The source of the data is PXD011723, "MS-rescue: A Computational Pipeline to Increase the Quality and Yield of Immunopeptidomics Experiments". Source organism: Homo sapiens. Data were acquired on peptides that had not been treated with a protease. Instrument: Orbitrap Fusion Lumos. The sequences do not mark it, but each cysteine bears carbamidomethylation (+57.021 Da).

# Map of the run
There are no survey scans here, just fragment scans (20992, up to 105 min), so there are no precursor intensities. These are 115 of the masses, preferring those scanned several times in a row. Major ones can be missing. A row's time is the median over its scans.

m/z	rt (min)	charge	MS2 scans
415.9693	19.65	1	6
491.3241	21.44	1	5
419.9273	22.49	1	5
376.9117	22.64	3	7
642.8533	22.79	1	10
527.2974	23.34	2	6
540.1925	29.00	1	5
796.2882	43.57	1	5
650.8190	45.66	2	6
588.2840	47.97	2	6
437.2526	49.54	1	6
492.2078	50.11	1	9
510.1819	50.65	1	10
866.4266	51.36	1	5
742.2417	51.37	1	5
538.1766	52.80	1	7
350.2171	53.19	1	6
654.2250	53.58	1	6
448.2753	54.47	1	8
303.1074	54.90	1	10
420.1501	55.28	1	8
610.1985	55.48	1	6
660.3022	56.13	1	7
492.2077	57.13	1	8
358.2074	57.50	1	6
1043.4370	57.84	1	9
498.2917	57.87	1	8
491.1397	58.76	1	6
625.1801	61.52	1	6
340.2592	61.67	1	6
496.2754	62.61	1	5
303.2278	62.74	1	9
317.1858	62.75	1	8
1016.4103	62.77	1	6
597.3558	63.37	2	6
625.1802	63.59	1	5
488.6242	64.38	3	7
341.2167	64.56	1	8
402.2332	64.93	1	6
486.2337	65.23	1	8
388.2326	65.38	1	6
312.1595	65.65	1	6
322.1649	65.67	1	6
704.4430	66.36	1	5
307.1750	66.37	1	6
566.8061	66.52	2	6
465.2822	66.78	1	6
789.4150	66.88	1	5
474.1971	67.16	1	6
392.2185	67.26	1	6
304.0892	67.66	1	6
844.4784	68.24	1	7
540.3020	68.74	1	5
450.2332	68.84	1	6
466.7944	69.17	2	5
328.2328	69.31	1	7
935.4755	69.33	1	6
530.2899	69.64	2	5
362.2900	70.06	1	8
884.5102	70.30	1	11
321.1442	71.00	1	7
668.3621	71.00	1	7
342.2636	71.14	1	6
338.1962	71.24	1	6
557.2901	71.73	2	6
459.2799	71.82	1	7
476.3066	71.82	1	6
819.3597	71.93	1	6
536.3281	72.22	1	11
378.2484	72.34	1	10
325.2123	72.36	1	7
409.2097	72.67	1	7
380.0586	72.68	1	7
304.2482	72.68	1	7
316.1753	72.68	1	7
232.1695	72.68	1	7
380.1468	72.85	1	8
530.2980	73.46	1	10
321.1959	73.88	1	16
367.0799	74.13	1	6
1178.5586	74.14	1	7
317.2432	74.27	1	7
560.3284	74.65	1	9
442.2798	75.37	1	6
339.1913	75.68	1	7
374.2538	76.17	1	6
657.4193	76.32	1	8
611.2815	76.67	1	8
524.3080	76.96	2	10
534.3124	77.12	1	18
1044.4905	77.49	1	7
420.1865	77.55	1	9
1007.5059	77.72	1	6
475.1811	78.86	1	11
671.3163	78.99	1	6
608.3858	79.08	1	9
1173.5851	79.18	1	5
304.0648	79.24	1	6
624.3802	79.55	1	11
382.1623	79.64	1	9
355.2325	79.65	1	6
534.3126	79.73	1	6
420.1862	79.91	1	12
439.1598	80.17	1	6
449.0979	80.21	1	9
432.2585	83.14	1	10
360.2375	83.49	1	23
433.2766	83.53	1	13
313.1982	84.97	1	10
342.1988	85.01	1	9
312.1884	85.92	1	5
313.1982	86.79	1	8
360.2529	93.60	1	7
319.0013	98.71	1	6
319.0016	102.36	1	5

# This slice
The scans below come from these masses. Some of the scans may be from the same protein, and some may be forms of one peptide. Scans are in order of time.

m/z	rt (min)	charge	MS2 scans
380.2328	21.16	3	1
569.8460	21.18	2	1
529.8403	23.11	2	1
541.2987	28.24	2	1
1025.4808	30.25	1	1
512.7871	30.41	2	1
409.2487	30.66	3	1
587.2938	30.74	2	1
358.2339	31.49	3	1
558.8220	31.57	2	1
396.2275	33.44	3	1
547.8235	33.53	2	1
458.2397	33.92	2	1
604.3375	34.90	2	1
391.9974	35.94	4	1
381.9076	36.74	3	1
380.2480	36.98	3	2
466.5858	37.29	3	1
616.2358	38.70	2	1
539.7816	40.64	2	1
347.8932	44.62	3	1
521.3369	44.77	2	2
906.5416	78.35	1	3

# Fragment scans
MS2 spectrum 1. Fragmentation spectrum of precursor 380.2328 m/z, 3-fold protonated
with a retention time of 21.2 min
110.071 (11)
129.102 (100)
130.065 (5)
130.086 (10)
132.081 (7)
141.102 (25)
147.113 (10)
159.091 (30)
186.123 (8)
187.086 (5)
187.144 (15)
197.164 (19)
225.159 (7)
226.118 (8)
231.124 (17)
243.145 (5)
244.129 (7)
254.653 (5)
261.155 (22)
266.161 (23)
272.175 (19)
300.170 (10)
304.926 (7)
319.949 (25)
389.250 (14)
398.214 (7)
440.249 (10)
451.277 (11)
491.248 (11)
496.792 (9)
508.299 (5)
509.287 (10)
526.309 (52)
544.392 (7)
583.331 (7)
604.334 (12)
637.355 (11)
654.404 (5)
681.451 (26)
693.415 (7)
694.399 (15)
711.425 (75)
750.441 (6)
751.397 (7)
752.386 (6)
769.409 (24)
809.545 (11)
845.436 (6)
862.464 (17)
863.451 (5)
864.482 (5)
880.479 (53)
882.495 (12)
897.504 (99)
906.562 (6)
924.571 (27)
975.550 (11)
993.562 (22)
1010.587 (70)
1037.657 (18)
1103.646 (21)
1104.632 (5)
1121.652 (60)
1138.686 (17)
Matched peaks: 110.071 (immonium H), 129.102 (y(1)-H2O), 130.086 (y(1)-NH3), 147.113 (y(1)), 159.091 (immonium W), 186.123 (int(GK)), 225.159 (b(2)-NH3), 243.145 (b(4) 2+), 244.129 (y(2)-NH3), 261.155 (y(2)), 266.161 (int(KH)), 272.175 (int(LW-CO)), 300.170 (int(LW)), 389.250 (y(3)), 451.277 (int(GKHK)), 496.792 (b(8) 2+), 508.299 (y(4)-H2O), 509.287 (y(4)-NH3), 526.309 (y(4)), 654.404 (y(5)), 694.399 (y(6)-NH3), 711.425 (y(6)), 750.441 (b(6)), 880.479 (y(7)-NH3), 897.504 (y(7)), 975.550 (b(8)-NH3), 993.562 (y(8)-NH3), 1010.587 (y(8)), 1138.686 (parent)
Possible sequences: {"KLWGKHKNK": "almost certain"}
Protein: ETS-related transcription factor Elf-2 (ELF2, Q15723)

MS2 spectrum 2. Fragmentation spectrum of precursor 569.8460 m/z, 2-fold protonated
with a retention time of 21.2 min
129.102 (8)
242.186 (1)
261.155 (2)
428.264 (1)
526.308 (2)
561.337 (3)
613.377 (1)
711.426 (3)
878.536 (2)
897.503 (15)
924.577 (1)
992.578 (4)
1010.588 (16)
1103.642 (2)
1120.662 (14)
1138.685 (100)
Same neutral mass as scan 1, at another charge and at about the same time. The peaks in common include that scan's y(2), y(4), y(6), y(7) and y(8).
Matched peaks: 129.102 (y(1)-H2O), 242.186 (b(2)), 261.155 (y(2)), 428.264 (b(3)), 526.308 (y(4)), 561.337 (parent-NH3 2+), 613.377 (b(5)), 711.426 (y(6)), 878.536 (b(7)), 897.503 (y(7)), 992.578 (b(8)), 1010.588 (y(8)), 1138.685 (parent)
Possible sequences: {"KLWGKHKNK": "almost certain"}
Protein: ETS-related transcription factor Elf-2 (ELF2, Q15723)

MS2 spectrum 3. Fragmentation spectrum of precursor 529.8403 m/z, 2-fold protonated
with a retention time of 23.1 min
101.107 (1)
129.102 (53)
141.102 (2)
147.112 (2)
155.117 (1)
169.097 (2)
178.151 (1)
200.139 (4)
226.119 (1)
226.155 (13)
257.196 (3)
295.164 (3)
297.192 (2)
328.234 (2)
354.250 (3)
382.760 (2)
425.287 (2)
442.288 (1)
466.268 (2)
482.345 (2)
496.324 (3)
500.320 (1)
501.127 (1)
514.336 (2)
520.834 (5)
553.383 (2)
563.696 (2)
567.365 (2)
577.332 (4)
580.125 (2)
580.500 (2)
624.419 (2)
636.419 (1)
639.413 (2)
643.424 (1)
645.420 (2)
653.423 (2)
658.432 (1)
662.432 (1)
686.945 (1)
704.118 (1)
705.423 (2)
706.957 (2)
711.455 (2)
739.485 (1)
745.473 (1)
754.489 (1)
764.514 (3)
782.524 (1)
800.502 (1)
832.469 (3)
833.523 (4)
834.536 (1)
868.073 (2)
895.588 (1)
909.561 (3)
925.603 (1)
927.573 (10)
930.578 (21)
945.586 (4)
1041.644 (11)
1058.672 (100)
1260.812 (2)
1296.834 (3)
Matched peaks: 101.107 (a(1)), 226.155 (b(2)), 295.164 (y(2)), 354.250 (b(3)), 382.760 (b(7) 2+), 482.345 (b(4)), 520.834 (parent-H2O 2+), 577.332 (y(5)), 636.419 (b(6)), 705.423 (y(6)), 764.514 (b(7)), 833.523 (y(7)), 909.561 (b(8)-H2O), 927.573 (b(8)), 930.578 (y(8)), 1058.672 (parent)
Possible sequences: {"KPKKPGKYI": "almost certain"}
Protein: Transcription factor HIVEP2 (HIVEP2, P31629)

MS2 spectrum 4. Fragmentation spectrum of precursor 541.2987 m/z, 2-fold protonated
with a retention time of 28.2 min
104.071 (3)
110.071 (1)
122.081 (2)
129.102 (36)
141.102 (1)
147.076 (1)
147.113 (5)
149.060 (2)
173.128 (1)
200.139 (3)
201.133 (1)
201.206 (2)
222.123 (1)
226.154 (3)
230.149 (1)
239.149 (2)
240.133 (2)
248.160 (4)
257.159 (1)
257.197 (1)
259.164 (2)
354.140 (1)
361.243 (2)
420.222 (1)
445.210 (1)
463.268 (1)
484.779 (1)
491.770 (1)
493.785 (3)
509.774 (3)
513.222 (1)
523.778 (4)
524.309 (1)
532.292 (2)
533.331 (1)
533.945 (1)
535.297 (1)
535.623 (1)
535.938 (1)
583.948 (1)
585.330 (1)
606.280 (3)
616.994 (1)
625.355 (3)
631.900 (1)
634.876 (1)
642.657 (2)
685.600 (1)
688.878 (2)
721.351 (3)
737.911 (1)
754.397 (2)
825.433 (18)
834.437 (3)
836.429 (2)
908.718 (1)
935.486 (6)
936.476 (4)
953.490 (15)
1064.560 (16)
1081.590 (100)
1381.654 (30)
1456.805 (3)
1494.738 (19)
Matched peaks: 129.102 (y(1)-H2O), 147.113 (y(1)), 230.149 (y(2)-H2O), 239.149 (b(2)-H2O), 240.133 (b(2)-NH3), 248.160 (y(2)), 257.159 (b(2)), 361.243 (y(3)), 524.309 (y(4)), 532.292 (parent-H2O 2+), 625.355 (y(5)), 721.351 (b(6)), 754.397 (y(6)), 825.433 (y(7)), 834.437 (b(7)), 935.486 (b(8)), 936.476 (y(8)-NH3), 953.490 (y(8)), 1081.590 (parent)
Possible sequences: {"KQAETYLTK": "almost certain"}
Protein: Centrosome-associated protein ALMS1 (ALMS1, Q8TCU4)

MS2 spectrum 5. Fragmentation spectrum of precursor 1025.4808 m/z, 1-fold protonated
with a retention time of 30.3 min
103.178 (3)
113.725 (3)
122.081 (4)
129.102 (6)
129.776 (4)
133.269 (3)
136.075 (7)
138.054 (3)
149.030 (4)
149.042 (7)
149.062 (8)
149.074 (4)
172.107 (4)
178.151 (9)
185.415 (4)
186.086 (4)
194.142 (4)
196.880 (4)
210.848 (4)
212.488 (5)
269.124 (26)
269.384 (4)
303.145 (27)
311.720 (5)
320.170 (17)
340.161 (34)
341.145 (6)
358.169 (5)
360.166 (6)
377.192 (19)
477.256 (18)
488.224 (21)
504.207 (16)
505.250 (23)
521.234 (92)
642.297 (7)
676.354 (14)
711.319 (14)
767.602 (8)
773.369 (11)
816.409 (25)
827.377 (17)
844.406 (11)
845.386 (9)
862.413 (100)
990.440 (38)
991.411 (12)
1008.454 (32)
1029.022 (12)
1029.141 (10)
Matched peaks: 136.075 (immonium Y), 186.086 (int(GQ)), 269.124 (int(PGN)), 320.170 (b(2)), 340.161 (int(GQPG)), 377.192 (b(3)), 477.256 (a(4)), 488.224 (b(4)-NH3), 504.207 (y(5)-NH3), 505.250 (b(4)), 521.234 (y(5)), 642.297 (b(6)-NH3), 773.369 (b(7)), 816.409 (a(8)), 827.377 (b(8)-NH3), 844.406 (b(8)), 845.386 (y(8)-NH3), 862.413 (y(8)), 1008.454 (parent-NH3)
Possible sequences: {"YRGQPGNAY": "almost certain"}
Protein: RNA-binding protein 14 (RBM14, Q96PK6)

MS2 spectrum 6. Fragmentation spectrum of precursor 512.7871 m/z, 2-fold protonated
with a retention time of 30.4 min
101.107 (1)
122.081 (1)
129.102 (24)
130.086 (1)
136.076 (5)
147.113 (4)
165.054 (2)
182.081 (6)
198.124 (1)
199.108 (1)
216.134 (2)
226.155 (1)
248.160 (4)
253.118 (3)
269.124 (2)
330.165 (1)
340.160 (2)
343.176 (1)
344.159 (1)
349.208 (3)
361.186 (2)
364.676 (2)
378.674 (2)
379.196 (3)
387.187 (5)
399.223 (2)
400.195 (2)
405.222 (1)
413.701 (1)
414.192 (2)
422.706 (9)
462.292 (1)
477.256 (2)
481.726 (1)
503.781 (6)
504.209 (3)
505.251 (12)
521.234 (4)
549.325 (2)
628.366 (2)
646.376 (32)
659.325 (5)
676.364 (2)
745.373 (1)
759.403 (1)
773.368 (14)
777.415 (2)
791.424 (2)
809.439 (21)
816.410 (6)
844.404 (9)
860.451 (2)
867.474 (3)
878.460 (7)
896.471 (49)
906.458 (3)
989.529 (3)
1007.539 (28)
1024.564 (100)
Matched peaks: 101.107 (a(1)), 129.102 (y(1)-H2O), 130.086 (y(1)-NH3), 136.076 (immonium Y), 147.113 (y(1)), 198.124 (b(2)-H2O), 199.108 (b(2)-NH3), 216.134 (b(2)), 248.160 (y(2)), 349.208 (y(3)), 361.186 (b(3)-H2O), 379.196 (b(3)), 399.223 (int(PSLT)), 405.222 (y(7) 2+), 462.292 (y(4)), 503.781 (parent-H2O 2+), 549.325 (y(5)), 628.366 (y(6)-H2O), 646.376 (y(6)), 676.364 (b(6)), 759.403 (b(7)-H2O), 777.415 (b(7)), 791.424 (y(7)-H2O), 809.439 (y(7)), 860.451 (b(8)-H2O), 878.460 (b(8)), 896.471 (y(8)), 1024.564 (parent)
Possible sequences: {"KSYPSLTTK": "almost certain"}
Protein: 116 kDa U5 small nuclear ribonucleoprotein component (EFTUD2, Q15029)

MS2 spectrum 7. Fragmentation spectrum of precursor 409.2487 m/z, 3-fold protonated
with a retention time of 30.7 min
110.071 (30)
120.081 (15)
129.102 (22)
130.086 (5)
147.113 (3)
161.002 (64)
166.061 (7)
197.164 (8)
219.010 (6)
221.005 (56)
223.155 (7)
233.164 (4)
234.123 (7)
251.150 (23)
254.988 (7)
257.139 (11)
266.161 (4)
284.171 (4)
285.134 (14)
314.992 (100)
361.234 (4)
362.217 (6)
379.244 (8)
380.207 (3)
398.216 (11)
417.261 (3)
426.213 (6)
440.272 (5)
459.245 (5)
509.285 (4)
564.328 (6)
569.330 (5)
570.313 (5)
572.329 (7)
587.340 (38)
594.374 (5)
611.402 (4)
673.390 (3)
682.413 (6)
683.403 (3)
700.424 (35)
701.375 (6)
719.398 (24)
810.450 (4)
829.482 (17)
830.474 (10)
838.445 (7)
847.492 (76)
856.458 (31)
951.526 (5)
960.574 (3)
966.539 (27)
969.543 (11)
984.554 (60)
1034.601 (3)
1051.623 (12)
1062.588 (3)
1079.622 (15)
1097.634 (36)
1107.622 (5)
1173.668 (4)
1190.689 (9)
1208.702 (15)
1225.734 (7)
Matched peaks: 110.071 (immonium H), 120.081 (immonium F), 129.102 (y(1)-H2O), 130.086 (y(1)-NH3), 147.113 (y(1)), 266.161 (y(2)-H2O), 284.171 (y(2)), 361.234 (b(3)-H2O), 362.217 (b(3)-NH3), 379.244 (b(3)), 398.216 (int(LHF)), 417.261 (int(IFR)), 440.272 (y(3)), 509.285 (b(4)-NH3), 564.328 (int(FIFR)), 569.330 (y(4)-H2O), 570.313 (y(4)-NH3), 587.340 (y(4)), 683.403 (y(5)-NH3), 700.424 (y(5)), 847.492 (y(6)), 984.554 (y(7)), 1051.623 (a(8)), 1062.588 (b(8)-NH3), 1079.622 (b(8)), 1097.634 (y(8)), 1225.734 (parent)
Possible sequences: {"KLHFIFRHK": "almost certain"}
Protein: Calnexin (CANX, P27824) (or a close relative)

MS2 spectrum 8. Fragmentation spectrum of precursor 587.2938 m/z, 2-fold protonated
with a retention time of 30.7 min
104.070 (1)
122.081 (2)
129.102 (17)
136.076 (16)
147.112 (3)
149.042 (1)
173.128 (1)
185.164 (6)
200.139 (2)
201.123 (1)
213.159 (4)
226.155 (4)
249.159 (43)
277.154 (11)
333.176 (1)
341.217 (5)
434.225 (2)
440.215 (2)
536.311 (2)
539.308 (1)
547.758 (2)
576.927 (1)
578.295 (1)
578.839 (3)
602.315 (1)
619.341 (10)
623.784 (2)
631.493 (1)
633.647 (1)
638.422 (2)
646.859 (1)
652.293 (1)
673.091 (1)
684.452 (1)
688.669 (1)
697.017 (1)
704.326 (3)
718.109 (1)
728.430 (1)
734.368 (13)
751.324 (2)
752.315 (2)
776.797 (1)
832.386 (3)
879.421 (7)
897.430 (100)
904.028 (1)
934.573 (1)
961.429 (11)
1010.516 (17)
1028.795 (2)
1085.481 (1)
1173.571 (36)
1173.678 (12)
Matched peaks: 129.102 (y(1)-H2O), 136.076 (immonium Y), 147.112 (y(1)), 249.159 (a(2)), 277.154 (b(2)), 333.176 (y(3)), 434.225 (y(4)), 440.215 (b(3)), 578.295 (parent-H2O 2+), 602.315 (y(6)-NH3), 619.341 (y(6)), 734.368 (y(7)), 879.421 (y(8)-H2O), 897.430 (y(8)), 1010.516 (y(9)), 1173.571 (parent)
Possible sequences: {"YIYDGKTGEK": "almost certain"}
Protein: WD repeat-containing protein 1 (WDR1, O75083)

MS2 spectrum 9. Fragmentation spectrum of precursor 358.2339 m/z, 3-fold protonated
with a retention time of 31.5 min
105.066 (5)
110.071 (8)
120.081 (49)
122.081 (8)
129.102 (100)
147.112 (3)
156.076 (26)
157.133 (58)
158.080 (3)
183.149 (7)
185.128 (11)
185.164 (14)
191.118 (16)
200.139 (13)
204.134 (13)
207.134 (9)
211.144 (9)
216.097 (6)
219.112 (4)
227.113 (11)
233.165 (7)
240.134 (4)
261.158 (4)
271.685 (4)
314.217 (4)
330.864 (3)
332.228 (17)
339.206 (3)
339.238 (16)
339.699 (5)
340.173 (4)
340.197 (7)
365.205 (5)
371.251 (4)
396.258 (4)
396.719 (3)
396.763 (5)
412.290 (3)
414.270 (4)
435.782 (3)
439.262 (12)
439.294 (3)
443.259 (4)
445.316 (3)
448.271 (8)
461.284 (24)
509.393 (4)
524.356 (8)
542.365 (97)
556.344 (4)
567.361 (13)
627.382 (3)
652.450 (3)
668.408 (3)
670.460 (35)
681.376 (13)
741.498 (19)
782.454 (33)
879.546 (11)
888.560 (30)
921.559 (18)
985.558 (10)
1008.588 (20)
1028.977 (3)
Matched peaks: 120.081 (immonium F), 129.102 (y(1)-H2O), 147.112 (y(1)), 157.133 (a(2)), 185.128 (b(2)), 204.134 (y(2)), 271.685 (y(5) 2+), 314.217 (y(3)-H2O), 332.228 (y(3)), 339.238 (int(KPL)), 371.251 (y(7) 2+), 396.258 (int(PLKG)), 445.316 (y(4)), 542.365 (y(5)), 670.460 (y(6)), 741.498 (y(7)), 888.560 (y(8))
Possible sequences: {"ALFAKPLKGK": "almost certain"}
Protein: Splicing regulator SDE2 (SDE2, Q6IQ49)

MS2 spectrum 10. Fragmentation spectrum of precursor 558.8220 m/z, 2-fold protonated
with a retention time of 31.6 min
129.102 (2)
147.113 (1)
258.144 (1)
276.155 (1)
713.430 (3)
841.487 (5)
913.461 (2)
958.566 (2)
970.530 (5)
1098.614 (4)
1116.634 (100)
Matched peaks: 129.102 (y(1)-H2O), 147.113 (y(1)), 258.144 (y(2)-H2O), 276.155 (y(2)), 713.430 (b(7)), 841.487 (b(8)), 958.566 (y(8)), 970.530 (b(9)), 1116.634 (parent)
Possible sequences: {"GTATRILQEK": "highly likely"}
Protein: RNA polymerase-associated protein CTR9 homolog (CTR9, Q6PD62)

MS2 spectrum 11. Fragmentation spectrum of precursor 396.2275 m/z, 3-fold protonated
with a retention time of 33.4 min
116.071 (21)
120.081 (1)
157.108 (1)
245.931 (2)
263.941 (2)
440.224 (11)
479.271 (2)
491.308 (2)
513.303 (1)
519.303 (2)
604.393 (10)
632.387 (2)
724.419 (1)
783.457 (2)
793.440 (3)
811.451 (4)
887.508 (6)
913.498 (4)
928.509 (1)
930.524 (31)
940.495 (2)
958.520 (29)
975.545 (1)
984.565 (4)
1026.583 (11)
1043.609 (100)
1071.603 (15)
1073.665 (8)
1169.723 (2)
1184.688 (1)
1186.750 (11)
Matched peaks: 116.071 (y(1)), 120.081 (immonium F), 440.224 (b(4)), 519.303 (int(KRSF)), 724.419 (b(6)), 783.457 (a(7)), 793.440 (b(7)-H2O), 811.451 (b(7)), 930.524 (a(8)), 958.520 (b(8)), 1043.609 (a(9)), 1071.603 (b(9))
Possible sequences: {"RPADKRSFIP": "almost certain"}
Protein: Ribosome biogenesis protein BOP1 (BOP1, Q14137)

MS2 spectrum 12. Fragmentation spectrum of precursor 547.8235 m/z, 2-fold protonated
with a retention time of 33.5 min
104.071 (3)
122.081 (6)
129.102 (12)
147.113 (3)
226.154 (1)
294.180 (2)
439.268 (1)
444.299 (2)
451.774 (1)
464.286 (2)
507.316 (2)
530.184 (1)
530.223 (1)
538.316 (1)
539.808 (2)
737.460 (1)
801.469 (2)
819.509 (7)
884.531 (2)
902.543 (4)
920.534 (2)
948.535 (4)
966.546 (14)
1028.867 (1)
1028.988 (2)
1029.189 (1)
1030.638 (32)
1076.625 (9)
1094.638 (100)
Matched peaks: 129.102 (y(1)-H2O), 147.113 (y(1)), 294.180 (y(2)), 439.268 (b(5)-CH4SO), 464.286 (y(4)), 801.469 (b(8)), 819.509 (y(8)), 884.531 (b(9)-CH4SO), 902.543 (y(9)-CH4SO), 920.534 (a(9)), 948.535 (b(9)), 966.546 (y(9)), 1094.638 (parent)
Possible sequences: {"KM(ox)GGIKGLFK": "highly likely"}
Protein: Signal recognition particle subunit SRP54 (SRP54, P61011)

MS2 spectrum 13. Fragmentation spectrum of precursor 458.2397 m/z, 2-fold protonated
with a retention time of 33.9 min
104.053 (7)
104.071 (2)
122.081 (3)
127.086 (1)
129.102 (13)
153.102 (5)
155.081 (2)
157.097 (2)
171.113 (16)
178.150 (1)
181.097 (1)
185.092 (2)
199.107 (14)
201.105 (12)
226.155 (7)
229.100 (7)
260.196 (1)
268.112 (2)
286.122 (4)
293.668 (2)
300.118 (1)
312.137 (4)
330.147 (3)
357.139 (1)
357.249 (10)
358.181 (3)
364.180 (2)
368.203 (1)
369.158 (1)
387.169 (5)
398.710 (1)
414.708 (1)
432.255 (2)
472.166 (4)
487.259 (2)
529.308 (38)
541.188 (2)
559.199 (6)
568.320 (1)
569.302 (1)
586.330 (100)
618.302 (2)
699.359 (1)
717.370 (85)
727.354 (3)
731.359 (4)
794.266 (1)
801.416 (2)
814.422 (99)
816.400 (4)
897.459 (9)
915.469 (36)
Matched peaks: 104.053 (immonium M), 127.086 (int(GP-CO)), 155.081 (int(GP)), 171.113 (a(2)), 181.097 (b(2)-H2O), 199.107 (b(2)), 201.105 (int(PM-CO)), 229.100 (int(PM)), 286.122 (int(PMG)), 293.668 (y(6) 2+), 312.137 (b(3)-H2O), 330.147 (b(3)), 368.203 (int(GPGR)), 369.158 (b(4)-H2O), 387.169 (b(4)), 398.710 (y(8)-H2O 2+), 432.255 (y(4)), 529.308 (y(5)), 568.320 (y(6)-H2O), 569.302 (y(6)-NH3), 586.330 (y(6)), 699.359 (y(7)-H2O), 717.370 (y(7)), 814.422 (y(8)), 915.469 (parent)
Possible sequences: {"TPMGPGRTV": "almost certain"}
Protein: Galectin-8 (LGALS8, O00214)
Probably co-isolated: SPDGSDPKL (2+), giving 185.092 (b(2)), 260.196 (y(2)), 300.118 (b(3)), 357.139 (b(4)), 357.249 (y(3)), 559.199 (b(6)), 731.359 (y(7))

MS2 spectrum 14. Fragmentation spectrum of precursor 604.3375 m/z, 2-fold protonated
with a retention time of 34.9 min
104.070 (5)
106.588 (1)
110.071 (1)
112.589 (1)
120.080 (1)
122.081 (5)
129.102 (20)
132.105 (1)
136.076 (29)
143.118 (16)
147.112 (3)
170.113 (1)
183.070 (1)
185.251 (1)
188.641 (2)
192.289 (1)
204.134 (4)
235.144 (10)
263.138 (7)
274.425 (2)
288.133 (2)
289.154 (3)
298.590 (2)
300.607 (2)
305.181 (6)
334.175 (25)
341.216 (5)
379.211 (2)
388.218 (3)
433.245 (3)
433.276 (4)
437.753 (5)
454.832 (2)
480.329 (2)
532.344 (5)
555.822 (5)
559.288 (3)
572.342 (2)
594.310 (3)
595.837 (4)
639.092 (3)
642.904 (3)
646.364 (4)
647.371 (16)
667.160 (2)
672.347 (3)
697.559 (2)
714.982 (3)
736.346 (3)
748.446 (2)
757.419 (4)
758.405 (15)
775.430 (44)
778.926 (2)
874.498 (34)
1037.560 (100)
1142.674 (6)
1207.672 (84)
Matched peaks: 129.102 (y(1)-H2O), 136.076 (immonium Y), 143.118 (a(2)), 147.112 (y(1)), 204.134 (y(2)), 235.144 (int(YV-CO)), 263.138 (int(YV)), 305.181 (y(3)), 334.175 (b(3)), 379.211 (y(7)-H2O 2+), 388.218 (y(7) 2+), 433.245 (b(4)), 433.276 (y(4)), 437.753 (y(8) 2+), 532.344 (y(5)), 647.371 (y(6)), 757.419 (y(7)-H2O), 758.405 (y(7)-NH3), 775.430 (y(7)), 874.498 (y(8)), 1037.560 (y(9)), 1207.672 (parent)
Possible sequences: {"GIYVQDVKTGK": "almost certain"}
Protein: Major vault protein (MVP, Q14764)

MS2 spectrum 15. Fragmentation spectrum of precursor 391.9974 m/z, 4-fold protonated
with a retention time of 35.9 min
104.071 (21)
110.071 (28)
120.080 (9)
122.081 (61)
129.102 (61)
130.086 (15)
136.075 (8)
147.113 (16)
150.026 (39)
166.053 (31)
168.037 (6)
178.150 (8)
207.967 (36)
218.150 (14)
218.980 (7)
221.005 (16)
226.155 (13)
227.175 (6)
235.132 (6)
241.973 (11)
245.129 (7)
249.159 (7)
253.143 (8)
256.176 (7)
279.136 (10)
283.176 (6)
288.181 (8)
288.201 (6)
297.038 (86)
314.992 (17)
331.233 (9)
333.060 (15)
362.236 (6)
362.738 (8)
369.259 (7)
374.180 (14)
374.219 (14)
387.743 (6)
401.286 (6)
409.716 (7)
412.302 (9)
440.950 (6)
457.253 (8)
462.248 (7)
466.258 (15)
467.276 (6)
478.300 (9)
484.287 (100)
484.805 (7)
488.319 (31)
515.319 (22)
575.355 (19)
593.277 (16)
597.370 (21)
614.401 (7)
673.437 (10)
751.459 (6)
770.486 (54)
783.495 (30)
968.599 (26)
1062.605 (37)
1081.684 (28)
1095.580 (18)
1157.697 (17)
Matched peaks: 110.071 (immonium H), 120.080 (b(2)-NH3 2+), 129.102 (y(1)-H2O), 130.086 (y(1)-NH3), 147.113 (y(1)), 218.150 (y(2)), 256.176 (b(2)), 288.181 (y(5) 2+), 331.233 (y(3)), 369.259 (b(3)), 387.743 (parent-NH3 4+), 478.300 (y(4)), 484.287 (b(4)), 484.805 (y(8) 2+), 575.355 (y(5)), 597.370 (b(5)), 968.599 (y(8)), 1081.684 (y(9))
Possible sequences: {"RVLDLHKKPFLAK": "almost certain"}
Protein: Nuclear pore membrane glycoprotein 210 (NUP210, Q8TEM1)

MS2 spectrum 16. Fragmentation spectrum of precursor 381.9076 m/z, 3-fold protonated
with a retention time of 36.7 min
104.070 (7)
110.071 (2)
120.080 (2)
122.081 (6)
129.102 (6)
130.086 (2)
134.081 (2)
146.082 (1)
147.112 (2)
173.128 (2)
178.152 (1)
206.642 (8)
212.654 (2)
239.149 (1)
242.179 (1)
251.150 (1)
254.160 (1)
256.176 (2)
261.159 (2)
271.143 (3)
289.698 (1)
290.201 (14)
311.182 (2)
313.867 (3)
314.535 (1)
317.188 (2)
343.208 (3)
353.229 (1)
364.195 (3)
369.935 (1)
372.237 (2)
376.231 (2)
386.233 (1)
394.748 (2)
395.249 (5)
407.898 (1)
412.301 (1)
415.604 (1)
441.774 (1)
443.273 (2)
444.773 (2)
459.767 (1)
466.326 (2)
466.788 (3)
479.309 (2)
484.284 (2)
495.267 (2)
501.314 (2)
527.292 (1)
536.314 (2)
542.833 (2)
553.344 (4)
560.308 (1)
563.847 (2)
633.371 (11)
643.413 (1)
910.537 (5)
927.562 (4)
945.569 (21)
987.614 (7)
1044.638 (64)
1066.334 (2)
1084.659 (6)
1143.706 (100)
Matched peaks: nothing assigned
Possible sequences: unassigned

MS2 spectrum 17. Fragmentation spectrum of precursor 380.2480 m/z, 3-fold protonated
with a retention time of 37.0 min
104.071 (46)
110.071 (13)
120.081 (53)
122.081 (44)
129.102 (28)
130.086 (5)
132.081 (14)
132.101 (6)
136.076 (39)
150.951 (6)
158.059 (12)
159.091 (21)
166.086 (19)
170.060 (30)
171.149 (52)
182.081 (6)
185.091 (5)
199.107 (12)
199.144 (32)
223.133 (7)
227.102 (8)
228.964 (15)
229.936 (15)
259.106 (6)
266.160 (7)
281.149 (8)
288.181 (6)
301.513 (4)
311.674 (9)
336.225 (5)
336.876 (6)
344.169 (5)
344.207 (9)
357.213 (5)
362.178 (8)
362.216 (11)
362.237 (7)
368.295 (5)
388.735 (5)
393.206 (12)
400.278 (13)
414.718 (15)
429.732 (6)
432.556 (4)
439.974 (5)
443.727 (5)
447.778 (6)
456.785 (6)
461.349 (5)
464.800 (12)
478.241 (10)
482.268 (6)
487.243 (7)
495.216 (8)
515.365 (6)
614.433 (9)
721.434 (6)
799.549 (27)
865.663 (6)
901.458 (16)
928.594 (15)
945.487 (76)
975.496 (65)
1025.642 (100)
Matched peaks: 132.101 (y(1)), 400.278 (y(7) 2+), 464.800 (y(8) 2+), 515.365 (y(4)), 614.433 (y(5)), 799.549 (y(7)), 928.594 (y(8)), 1025.642 (y(9))
Possible sequences: {"LPEGKVRVKL": "almost certain"}
Protein: Unconventional myosin-XVIIIa (MYO18A, Q92614)

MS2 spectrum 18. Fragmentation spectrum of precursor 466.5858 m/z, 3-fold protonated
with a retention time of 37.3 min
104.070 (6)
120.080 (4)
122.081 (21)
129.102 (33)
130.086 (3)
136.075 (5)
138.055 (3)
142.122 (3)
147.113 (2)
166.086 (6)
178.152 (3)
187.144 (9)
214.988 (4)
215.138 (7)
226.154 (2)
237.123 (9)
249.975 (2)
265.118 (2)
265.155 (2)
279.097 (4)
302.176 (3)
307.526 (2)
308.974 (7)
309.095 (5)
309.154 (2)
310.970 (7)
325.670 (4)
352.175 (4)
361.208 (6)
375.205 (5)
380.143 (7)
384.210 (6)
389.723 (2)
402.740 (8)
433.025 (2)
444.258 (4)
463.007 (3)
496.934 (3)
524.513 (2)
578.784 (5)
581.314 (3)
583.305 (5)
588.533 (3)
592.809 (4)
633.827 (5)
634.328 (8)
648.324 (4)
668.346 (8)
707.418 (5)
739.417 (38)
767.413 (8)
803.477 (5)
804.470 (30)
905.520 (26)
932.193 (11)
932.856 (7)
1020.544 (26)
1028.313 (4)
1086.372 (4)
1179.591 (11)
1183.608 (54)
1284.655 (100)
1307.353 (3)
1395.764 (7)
Matched peaks: 120.080 (immonium F), 129.102 (y(1)-H2O), 130.086 (y(1)-NH3), 136.075 (immonium Y), 147.113 (y(1)), 187.144 (a(2)), 215.138 (b(2)), 237.123 (int(TY-CO)), 265.118 (int(TY)), 279.097 (int(YD)), 380.143 (int(TYD)), 402.740 (y(6) 2+), 444.258 (y(7)-H2O 2+), 583.305 (y(9)-H2O 2+), 633.827 (y(10)-H2O 2+), 707.418 (y(5)), 804.470 (y(6)), 905.520 (y(7)), 1020.544 (y(8)), 1183.608 (y(9)), 1284.655 (y(10))
Possible sequences: {"ITYDTPFKREK": "almost certain"}
Protein: Galectin-8 (LGALS8, O00214)

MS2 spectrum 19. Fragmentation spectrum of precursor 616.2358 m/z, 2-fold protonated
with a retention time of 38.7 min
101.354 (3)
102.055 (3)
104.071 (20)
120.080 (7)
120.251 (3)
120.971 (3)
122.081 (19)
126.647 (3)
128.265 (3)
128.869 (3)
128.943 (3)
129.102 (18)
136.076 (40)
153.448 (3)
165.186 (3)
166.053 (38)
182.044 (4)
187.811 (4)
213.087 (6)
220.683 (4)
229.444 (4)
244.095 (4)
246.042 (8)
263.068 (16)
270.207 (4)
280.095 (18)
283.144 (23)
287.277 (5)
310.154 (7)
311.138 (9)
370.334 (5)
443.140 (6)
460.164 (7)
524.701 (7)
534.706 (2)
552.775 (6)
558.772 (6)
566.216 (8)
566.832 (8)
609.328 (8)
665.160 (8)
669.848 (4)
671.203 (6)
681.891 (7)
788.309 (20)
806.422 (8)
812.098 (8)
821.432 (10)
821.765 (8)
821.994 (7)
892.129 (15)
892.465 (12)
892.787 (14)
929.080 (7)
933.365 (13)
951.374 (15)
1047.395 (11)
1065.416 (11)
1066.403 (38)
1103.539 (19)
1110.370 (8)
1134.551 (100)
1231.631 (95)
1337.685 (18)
Matched peaks: nothing assigned
Possible sequences: unknown

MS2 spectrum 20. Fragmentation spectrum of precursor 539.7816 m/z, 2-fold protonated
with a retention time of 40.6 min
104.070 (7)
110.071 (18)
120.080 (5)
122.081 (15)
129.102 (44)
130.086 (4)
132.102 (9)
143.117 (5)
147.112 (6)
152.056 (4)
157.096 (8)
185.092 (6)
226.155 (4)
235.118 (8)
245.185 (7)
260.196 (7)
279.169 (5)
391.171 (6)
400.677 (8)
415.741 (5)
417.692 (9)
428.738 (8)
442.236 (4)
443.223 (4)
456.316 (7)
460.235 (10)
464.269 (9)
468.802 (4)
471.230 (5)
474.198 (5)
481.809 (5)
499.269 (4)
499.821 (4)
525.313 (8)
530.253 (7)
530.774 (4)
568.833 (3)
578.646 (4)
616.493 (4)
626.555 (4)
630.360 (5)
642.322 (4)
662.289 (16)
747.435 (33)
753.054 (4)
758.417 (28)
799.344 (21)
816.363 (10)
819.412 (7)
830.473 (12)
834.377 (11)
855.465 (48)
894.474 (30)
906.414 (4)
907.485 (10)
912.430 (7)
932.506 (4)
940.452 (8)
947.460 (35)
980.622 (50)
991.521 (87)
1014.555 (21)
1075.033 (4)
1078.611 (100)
Matched peaks: 132.102 (y(1)), 157.096 (a(2)), 185.092 (b(2)), 245.185 (y(2)), 417.692 (b(8) 2+), 530.774 (parent-H2O 2+), 747.435 (y(7)), 816.363 (b(8)-H2O), 830.473 (y(8)-CH4SO), 834.377 (b(8)), 894.474 (y(8)), 947.460 (b(9)), 991.521 (y(9))
Possible sequences: {"SPM(ox)GTRSTLL": "almost certain"}
Protein: Furin (FURIN, P09958)

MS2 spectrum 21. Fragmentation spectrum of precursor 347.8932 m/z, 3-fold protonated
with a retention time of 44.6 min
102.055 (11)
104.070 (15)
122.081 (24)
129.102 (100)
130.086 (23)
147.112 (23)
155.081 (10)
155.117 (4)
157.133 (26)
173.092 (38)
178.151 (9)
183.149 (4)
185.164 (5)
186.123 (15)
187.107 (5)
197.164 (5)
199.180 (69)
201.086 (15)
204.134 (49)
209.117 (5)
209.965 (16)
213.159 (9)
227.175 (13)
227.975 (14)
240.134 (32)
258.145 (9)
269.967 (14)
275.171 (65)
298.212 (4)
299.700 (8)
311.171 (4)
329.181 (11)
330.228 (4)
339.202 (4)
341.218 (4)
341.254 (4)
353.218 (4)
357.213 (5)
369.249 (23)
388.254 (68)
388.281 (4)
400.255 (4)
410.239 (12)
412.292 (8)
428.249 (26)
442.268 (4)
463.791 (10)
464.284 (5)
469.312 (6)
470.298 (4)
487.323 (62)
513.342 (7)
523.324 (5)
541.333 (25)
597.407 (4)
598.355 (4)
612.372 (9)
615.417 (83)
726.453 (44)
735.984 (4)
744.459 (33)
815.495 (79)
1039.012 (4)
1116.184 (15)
Matched peaks: 102.055 (immonium E), 129.102 (y(1)-H2O), 130.086 (y(1)-NH3), 147.112 (y(1)), 173.092 (int(AE-CO)), 185.164 (int(VL-CO)), 186.123 (y(2)-H2O), 187.107 (y(2)-NH3), 199.180 (a(2)), 201.086 (int(AE)), 204.134 (y(2)), 213.159 (int(VL)), 227.175 (b(2)), 258.145 (y(3)-NH3), 275.171 (y(3)), 298.212 (b(3)), 299.700 (y(6)-NH3 2+), 311.171 (int(AEK-H2O)), 329.181 (int(AEK)), 339.202 (int(EKV-H2O)), 341.218 (int(VLAG)), 341.254 (int(KVL)), 357.213 (int(EKV)), 388.254 (y(4)), 412.292 (int(KVLA)), 428.249 (int(AEKV)), 442.268 (int(LAEK)), 470.298 (y(5)-NH3), 487.323 (y(5)), 615.417 (y(6)), 726.453 (y(7)-H2O), 744.459 (y(7)), 815.495 (y(8))
Possible sequences: {"LLAEKVLAGK": "almost certain"}
Protein: Guanine nucleotide-binding protein G(s) subunit alpha isoforms short (GNAS, P63092)

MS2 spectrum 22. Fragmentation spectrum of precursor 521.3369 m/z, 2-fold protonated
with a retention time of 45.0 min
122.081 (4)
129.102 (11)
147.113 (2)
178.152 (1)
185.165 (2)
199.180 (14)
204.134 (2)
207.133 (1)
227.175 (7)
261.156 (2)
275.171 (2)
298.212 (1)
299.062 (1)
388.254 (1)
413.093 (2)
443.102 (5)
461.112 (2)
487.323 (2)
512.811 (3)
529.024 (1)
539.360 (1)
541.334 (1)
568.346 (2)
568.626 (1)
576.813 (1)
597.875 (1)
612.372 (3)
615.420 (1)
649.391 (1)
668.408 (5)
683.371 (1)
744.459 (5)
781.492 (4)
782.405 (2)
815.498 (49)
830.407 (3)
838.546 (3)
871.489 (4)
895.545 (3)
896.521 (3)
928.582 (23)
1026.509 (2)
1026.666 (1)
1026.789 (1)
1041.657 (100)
Same neutral mass as scan 21, at another charge and at about the same time. Recurring here: scan 21's y(1), y(2), y(3), y(4), y(5), y(6), y(7) and y(8).
Matched peaks: 129.102 (y(1)-H2O), 147.113 (y(1)), 199.180 (a(2)), 204.134 (y(2)), 227.175 (b(2)), 275.171 (y(3)), 298.212 (b(3)), 388.254 (y(4)), 487.323 (y(5)), 615.420 (y(6)), 744.459 (y(7)), 815.498 (y(8)), 838.546 (b(8)), 928.582 (y(9))
Possible sequences: {"LLAEKVLAGK": "almost certain"}
Protein: Guanine nucleotide-binding protein G(s) subunit alpha isoforms short (GNAS, P63092)

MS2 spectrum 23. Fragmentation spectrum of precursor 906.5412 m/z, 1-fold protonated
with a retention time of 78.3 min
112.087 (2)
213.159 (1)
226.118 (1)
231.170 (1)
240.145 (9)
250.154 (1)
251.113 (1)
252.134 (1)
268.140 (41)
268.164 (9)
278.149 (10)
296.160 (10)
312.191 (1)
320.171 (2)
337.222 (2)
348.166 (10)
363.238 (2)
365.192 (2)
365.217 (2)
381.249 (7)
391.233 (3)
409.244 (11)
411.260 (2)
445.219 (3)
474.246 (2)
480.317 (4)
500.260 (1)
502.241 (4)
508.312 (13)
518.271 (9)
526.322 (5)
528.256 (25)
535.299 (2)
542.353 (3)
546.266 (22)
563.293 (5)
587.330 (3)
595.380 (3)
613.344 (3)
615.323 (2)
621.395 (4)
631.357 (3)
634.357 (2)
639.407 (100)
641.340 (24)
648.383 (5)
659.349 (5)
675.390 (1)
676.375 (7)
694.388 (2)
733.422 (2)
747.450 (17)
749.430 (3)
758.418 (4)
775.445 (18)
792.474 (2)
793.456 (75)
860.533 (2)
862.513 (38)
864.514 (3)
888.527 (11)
Matched peaks: 112.087 (immonium R-NH3), 213.159 (y(2)-H2O), 231.170 (y(2)), 240.145 (a(2)), 268.140 (b(2)), 278.149 (int(PPT-H2O)), 296.160 (int(PPT)), 312.191 (int(PTI)), 365.192 (b(3)), 409.244 (int(PPTI)), 411.260 (int(PTIV)), 445.219 (b(4)-NH3), 508.312 (int(PPTIV)), 535.299 (a(5)), 542.353 (y(5)), 546.266 (b(5)-NH3), 563.293 (b(5)), 621.395 (y(6)-H2O), 639.407 (y(6)), 648.383 (a(6)), 659.349 (b(6)-NH3), 676.375 (b(6)), 747.450 (a(7)), 758.418 (b(7)-NH3), 775.445 (b(7)), 888.527 (parent-H2O)
Possible sequences: {"(pyro)-QRPPTIVL": "almost certain"}
Protein: E3 ubiquitin-protein ligase RLIM (RLIM, Q9NVW2)

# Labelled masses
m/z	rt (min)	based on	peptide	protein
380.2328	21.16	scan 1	KLWGKHKNK	ELF2
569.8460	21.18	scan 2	KLWGKHKNK	ELF2
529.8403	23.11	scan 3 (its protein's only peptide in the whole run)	KPKKPGKYI	HIVEP2 (rests on one peptide)
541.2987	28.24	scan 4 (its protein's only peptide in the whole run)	KQAETYLTK	ALMS1 (rests on one peptide)
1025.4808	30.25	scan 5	YRGQPGNAY	RBM14
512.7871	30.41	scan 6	KSYPSLTTK	EFTUD2
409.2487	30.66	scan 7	KLHFIFRHK	CANX (or a close relative)
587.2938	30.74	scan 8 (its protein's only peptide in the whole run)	YIYDGKTGEK	WDR1 (rests on one peptide)
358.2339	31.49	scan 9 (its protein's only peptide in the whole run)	ALFAKPLKGK	SDE2 (rests on one peptide)
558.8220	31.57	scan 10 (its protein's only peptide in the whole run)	GTATRILQEK	CTR9 (rests on one peptide)
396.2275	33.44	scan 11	RPADKRSFIP	BOP1
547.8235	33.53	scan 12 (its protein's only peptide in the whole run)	KM(ox)GGIKGLFK	SRP54 (rests on one peptide)
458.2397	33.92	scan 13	TPMGPGRTV	LGALS8
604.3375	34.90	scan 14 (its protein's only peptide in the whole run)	GIYVQDVKTGK	MVP (rests on one peptide)
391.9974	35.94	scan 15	RVLDLHKKPFLAK	NUP210
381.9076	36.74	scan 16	unassigned	-
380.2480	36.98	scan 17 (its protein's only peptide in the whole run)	LPEGKVRVKL	MYO18A (rests on one peptide)
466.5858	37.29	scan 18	ITYDTPFKREK	LGALS8
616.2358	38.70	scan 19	unassigned	-
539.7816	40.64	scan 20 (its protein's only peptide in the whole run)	SPM(ox)GTRSTLL	FURIN (rests on one peptide)
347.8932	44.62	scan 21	LLAEKVLAGK	GNAS
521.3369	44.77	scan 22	LLAEKVLAGK	GNAS
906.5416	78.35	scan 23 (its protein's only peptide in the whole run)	(pyro)-QRPPTIVL	RLIM (rests on one peptide)

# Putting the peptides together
- Scans 13 and 18: 2 peptides of Galectin-8 (LGALS8, O00214). These scans cover residues 91-101 and 193-201 of its 317 residues.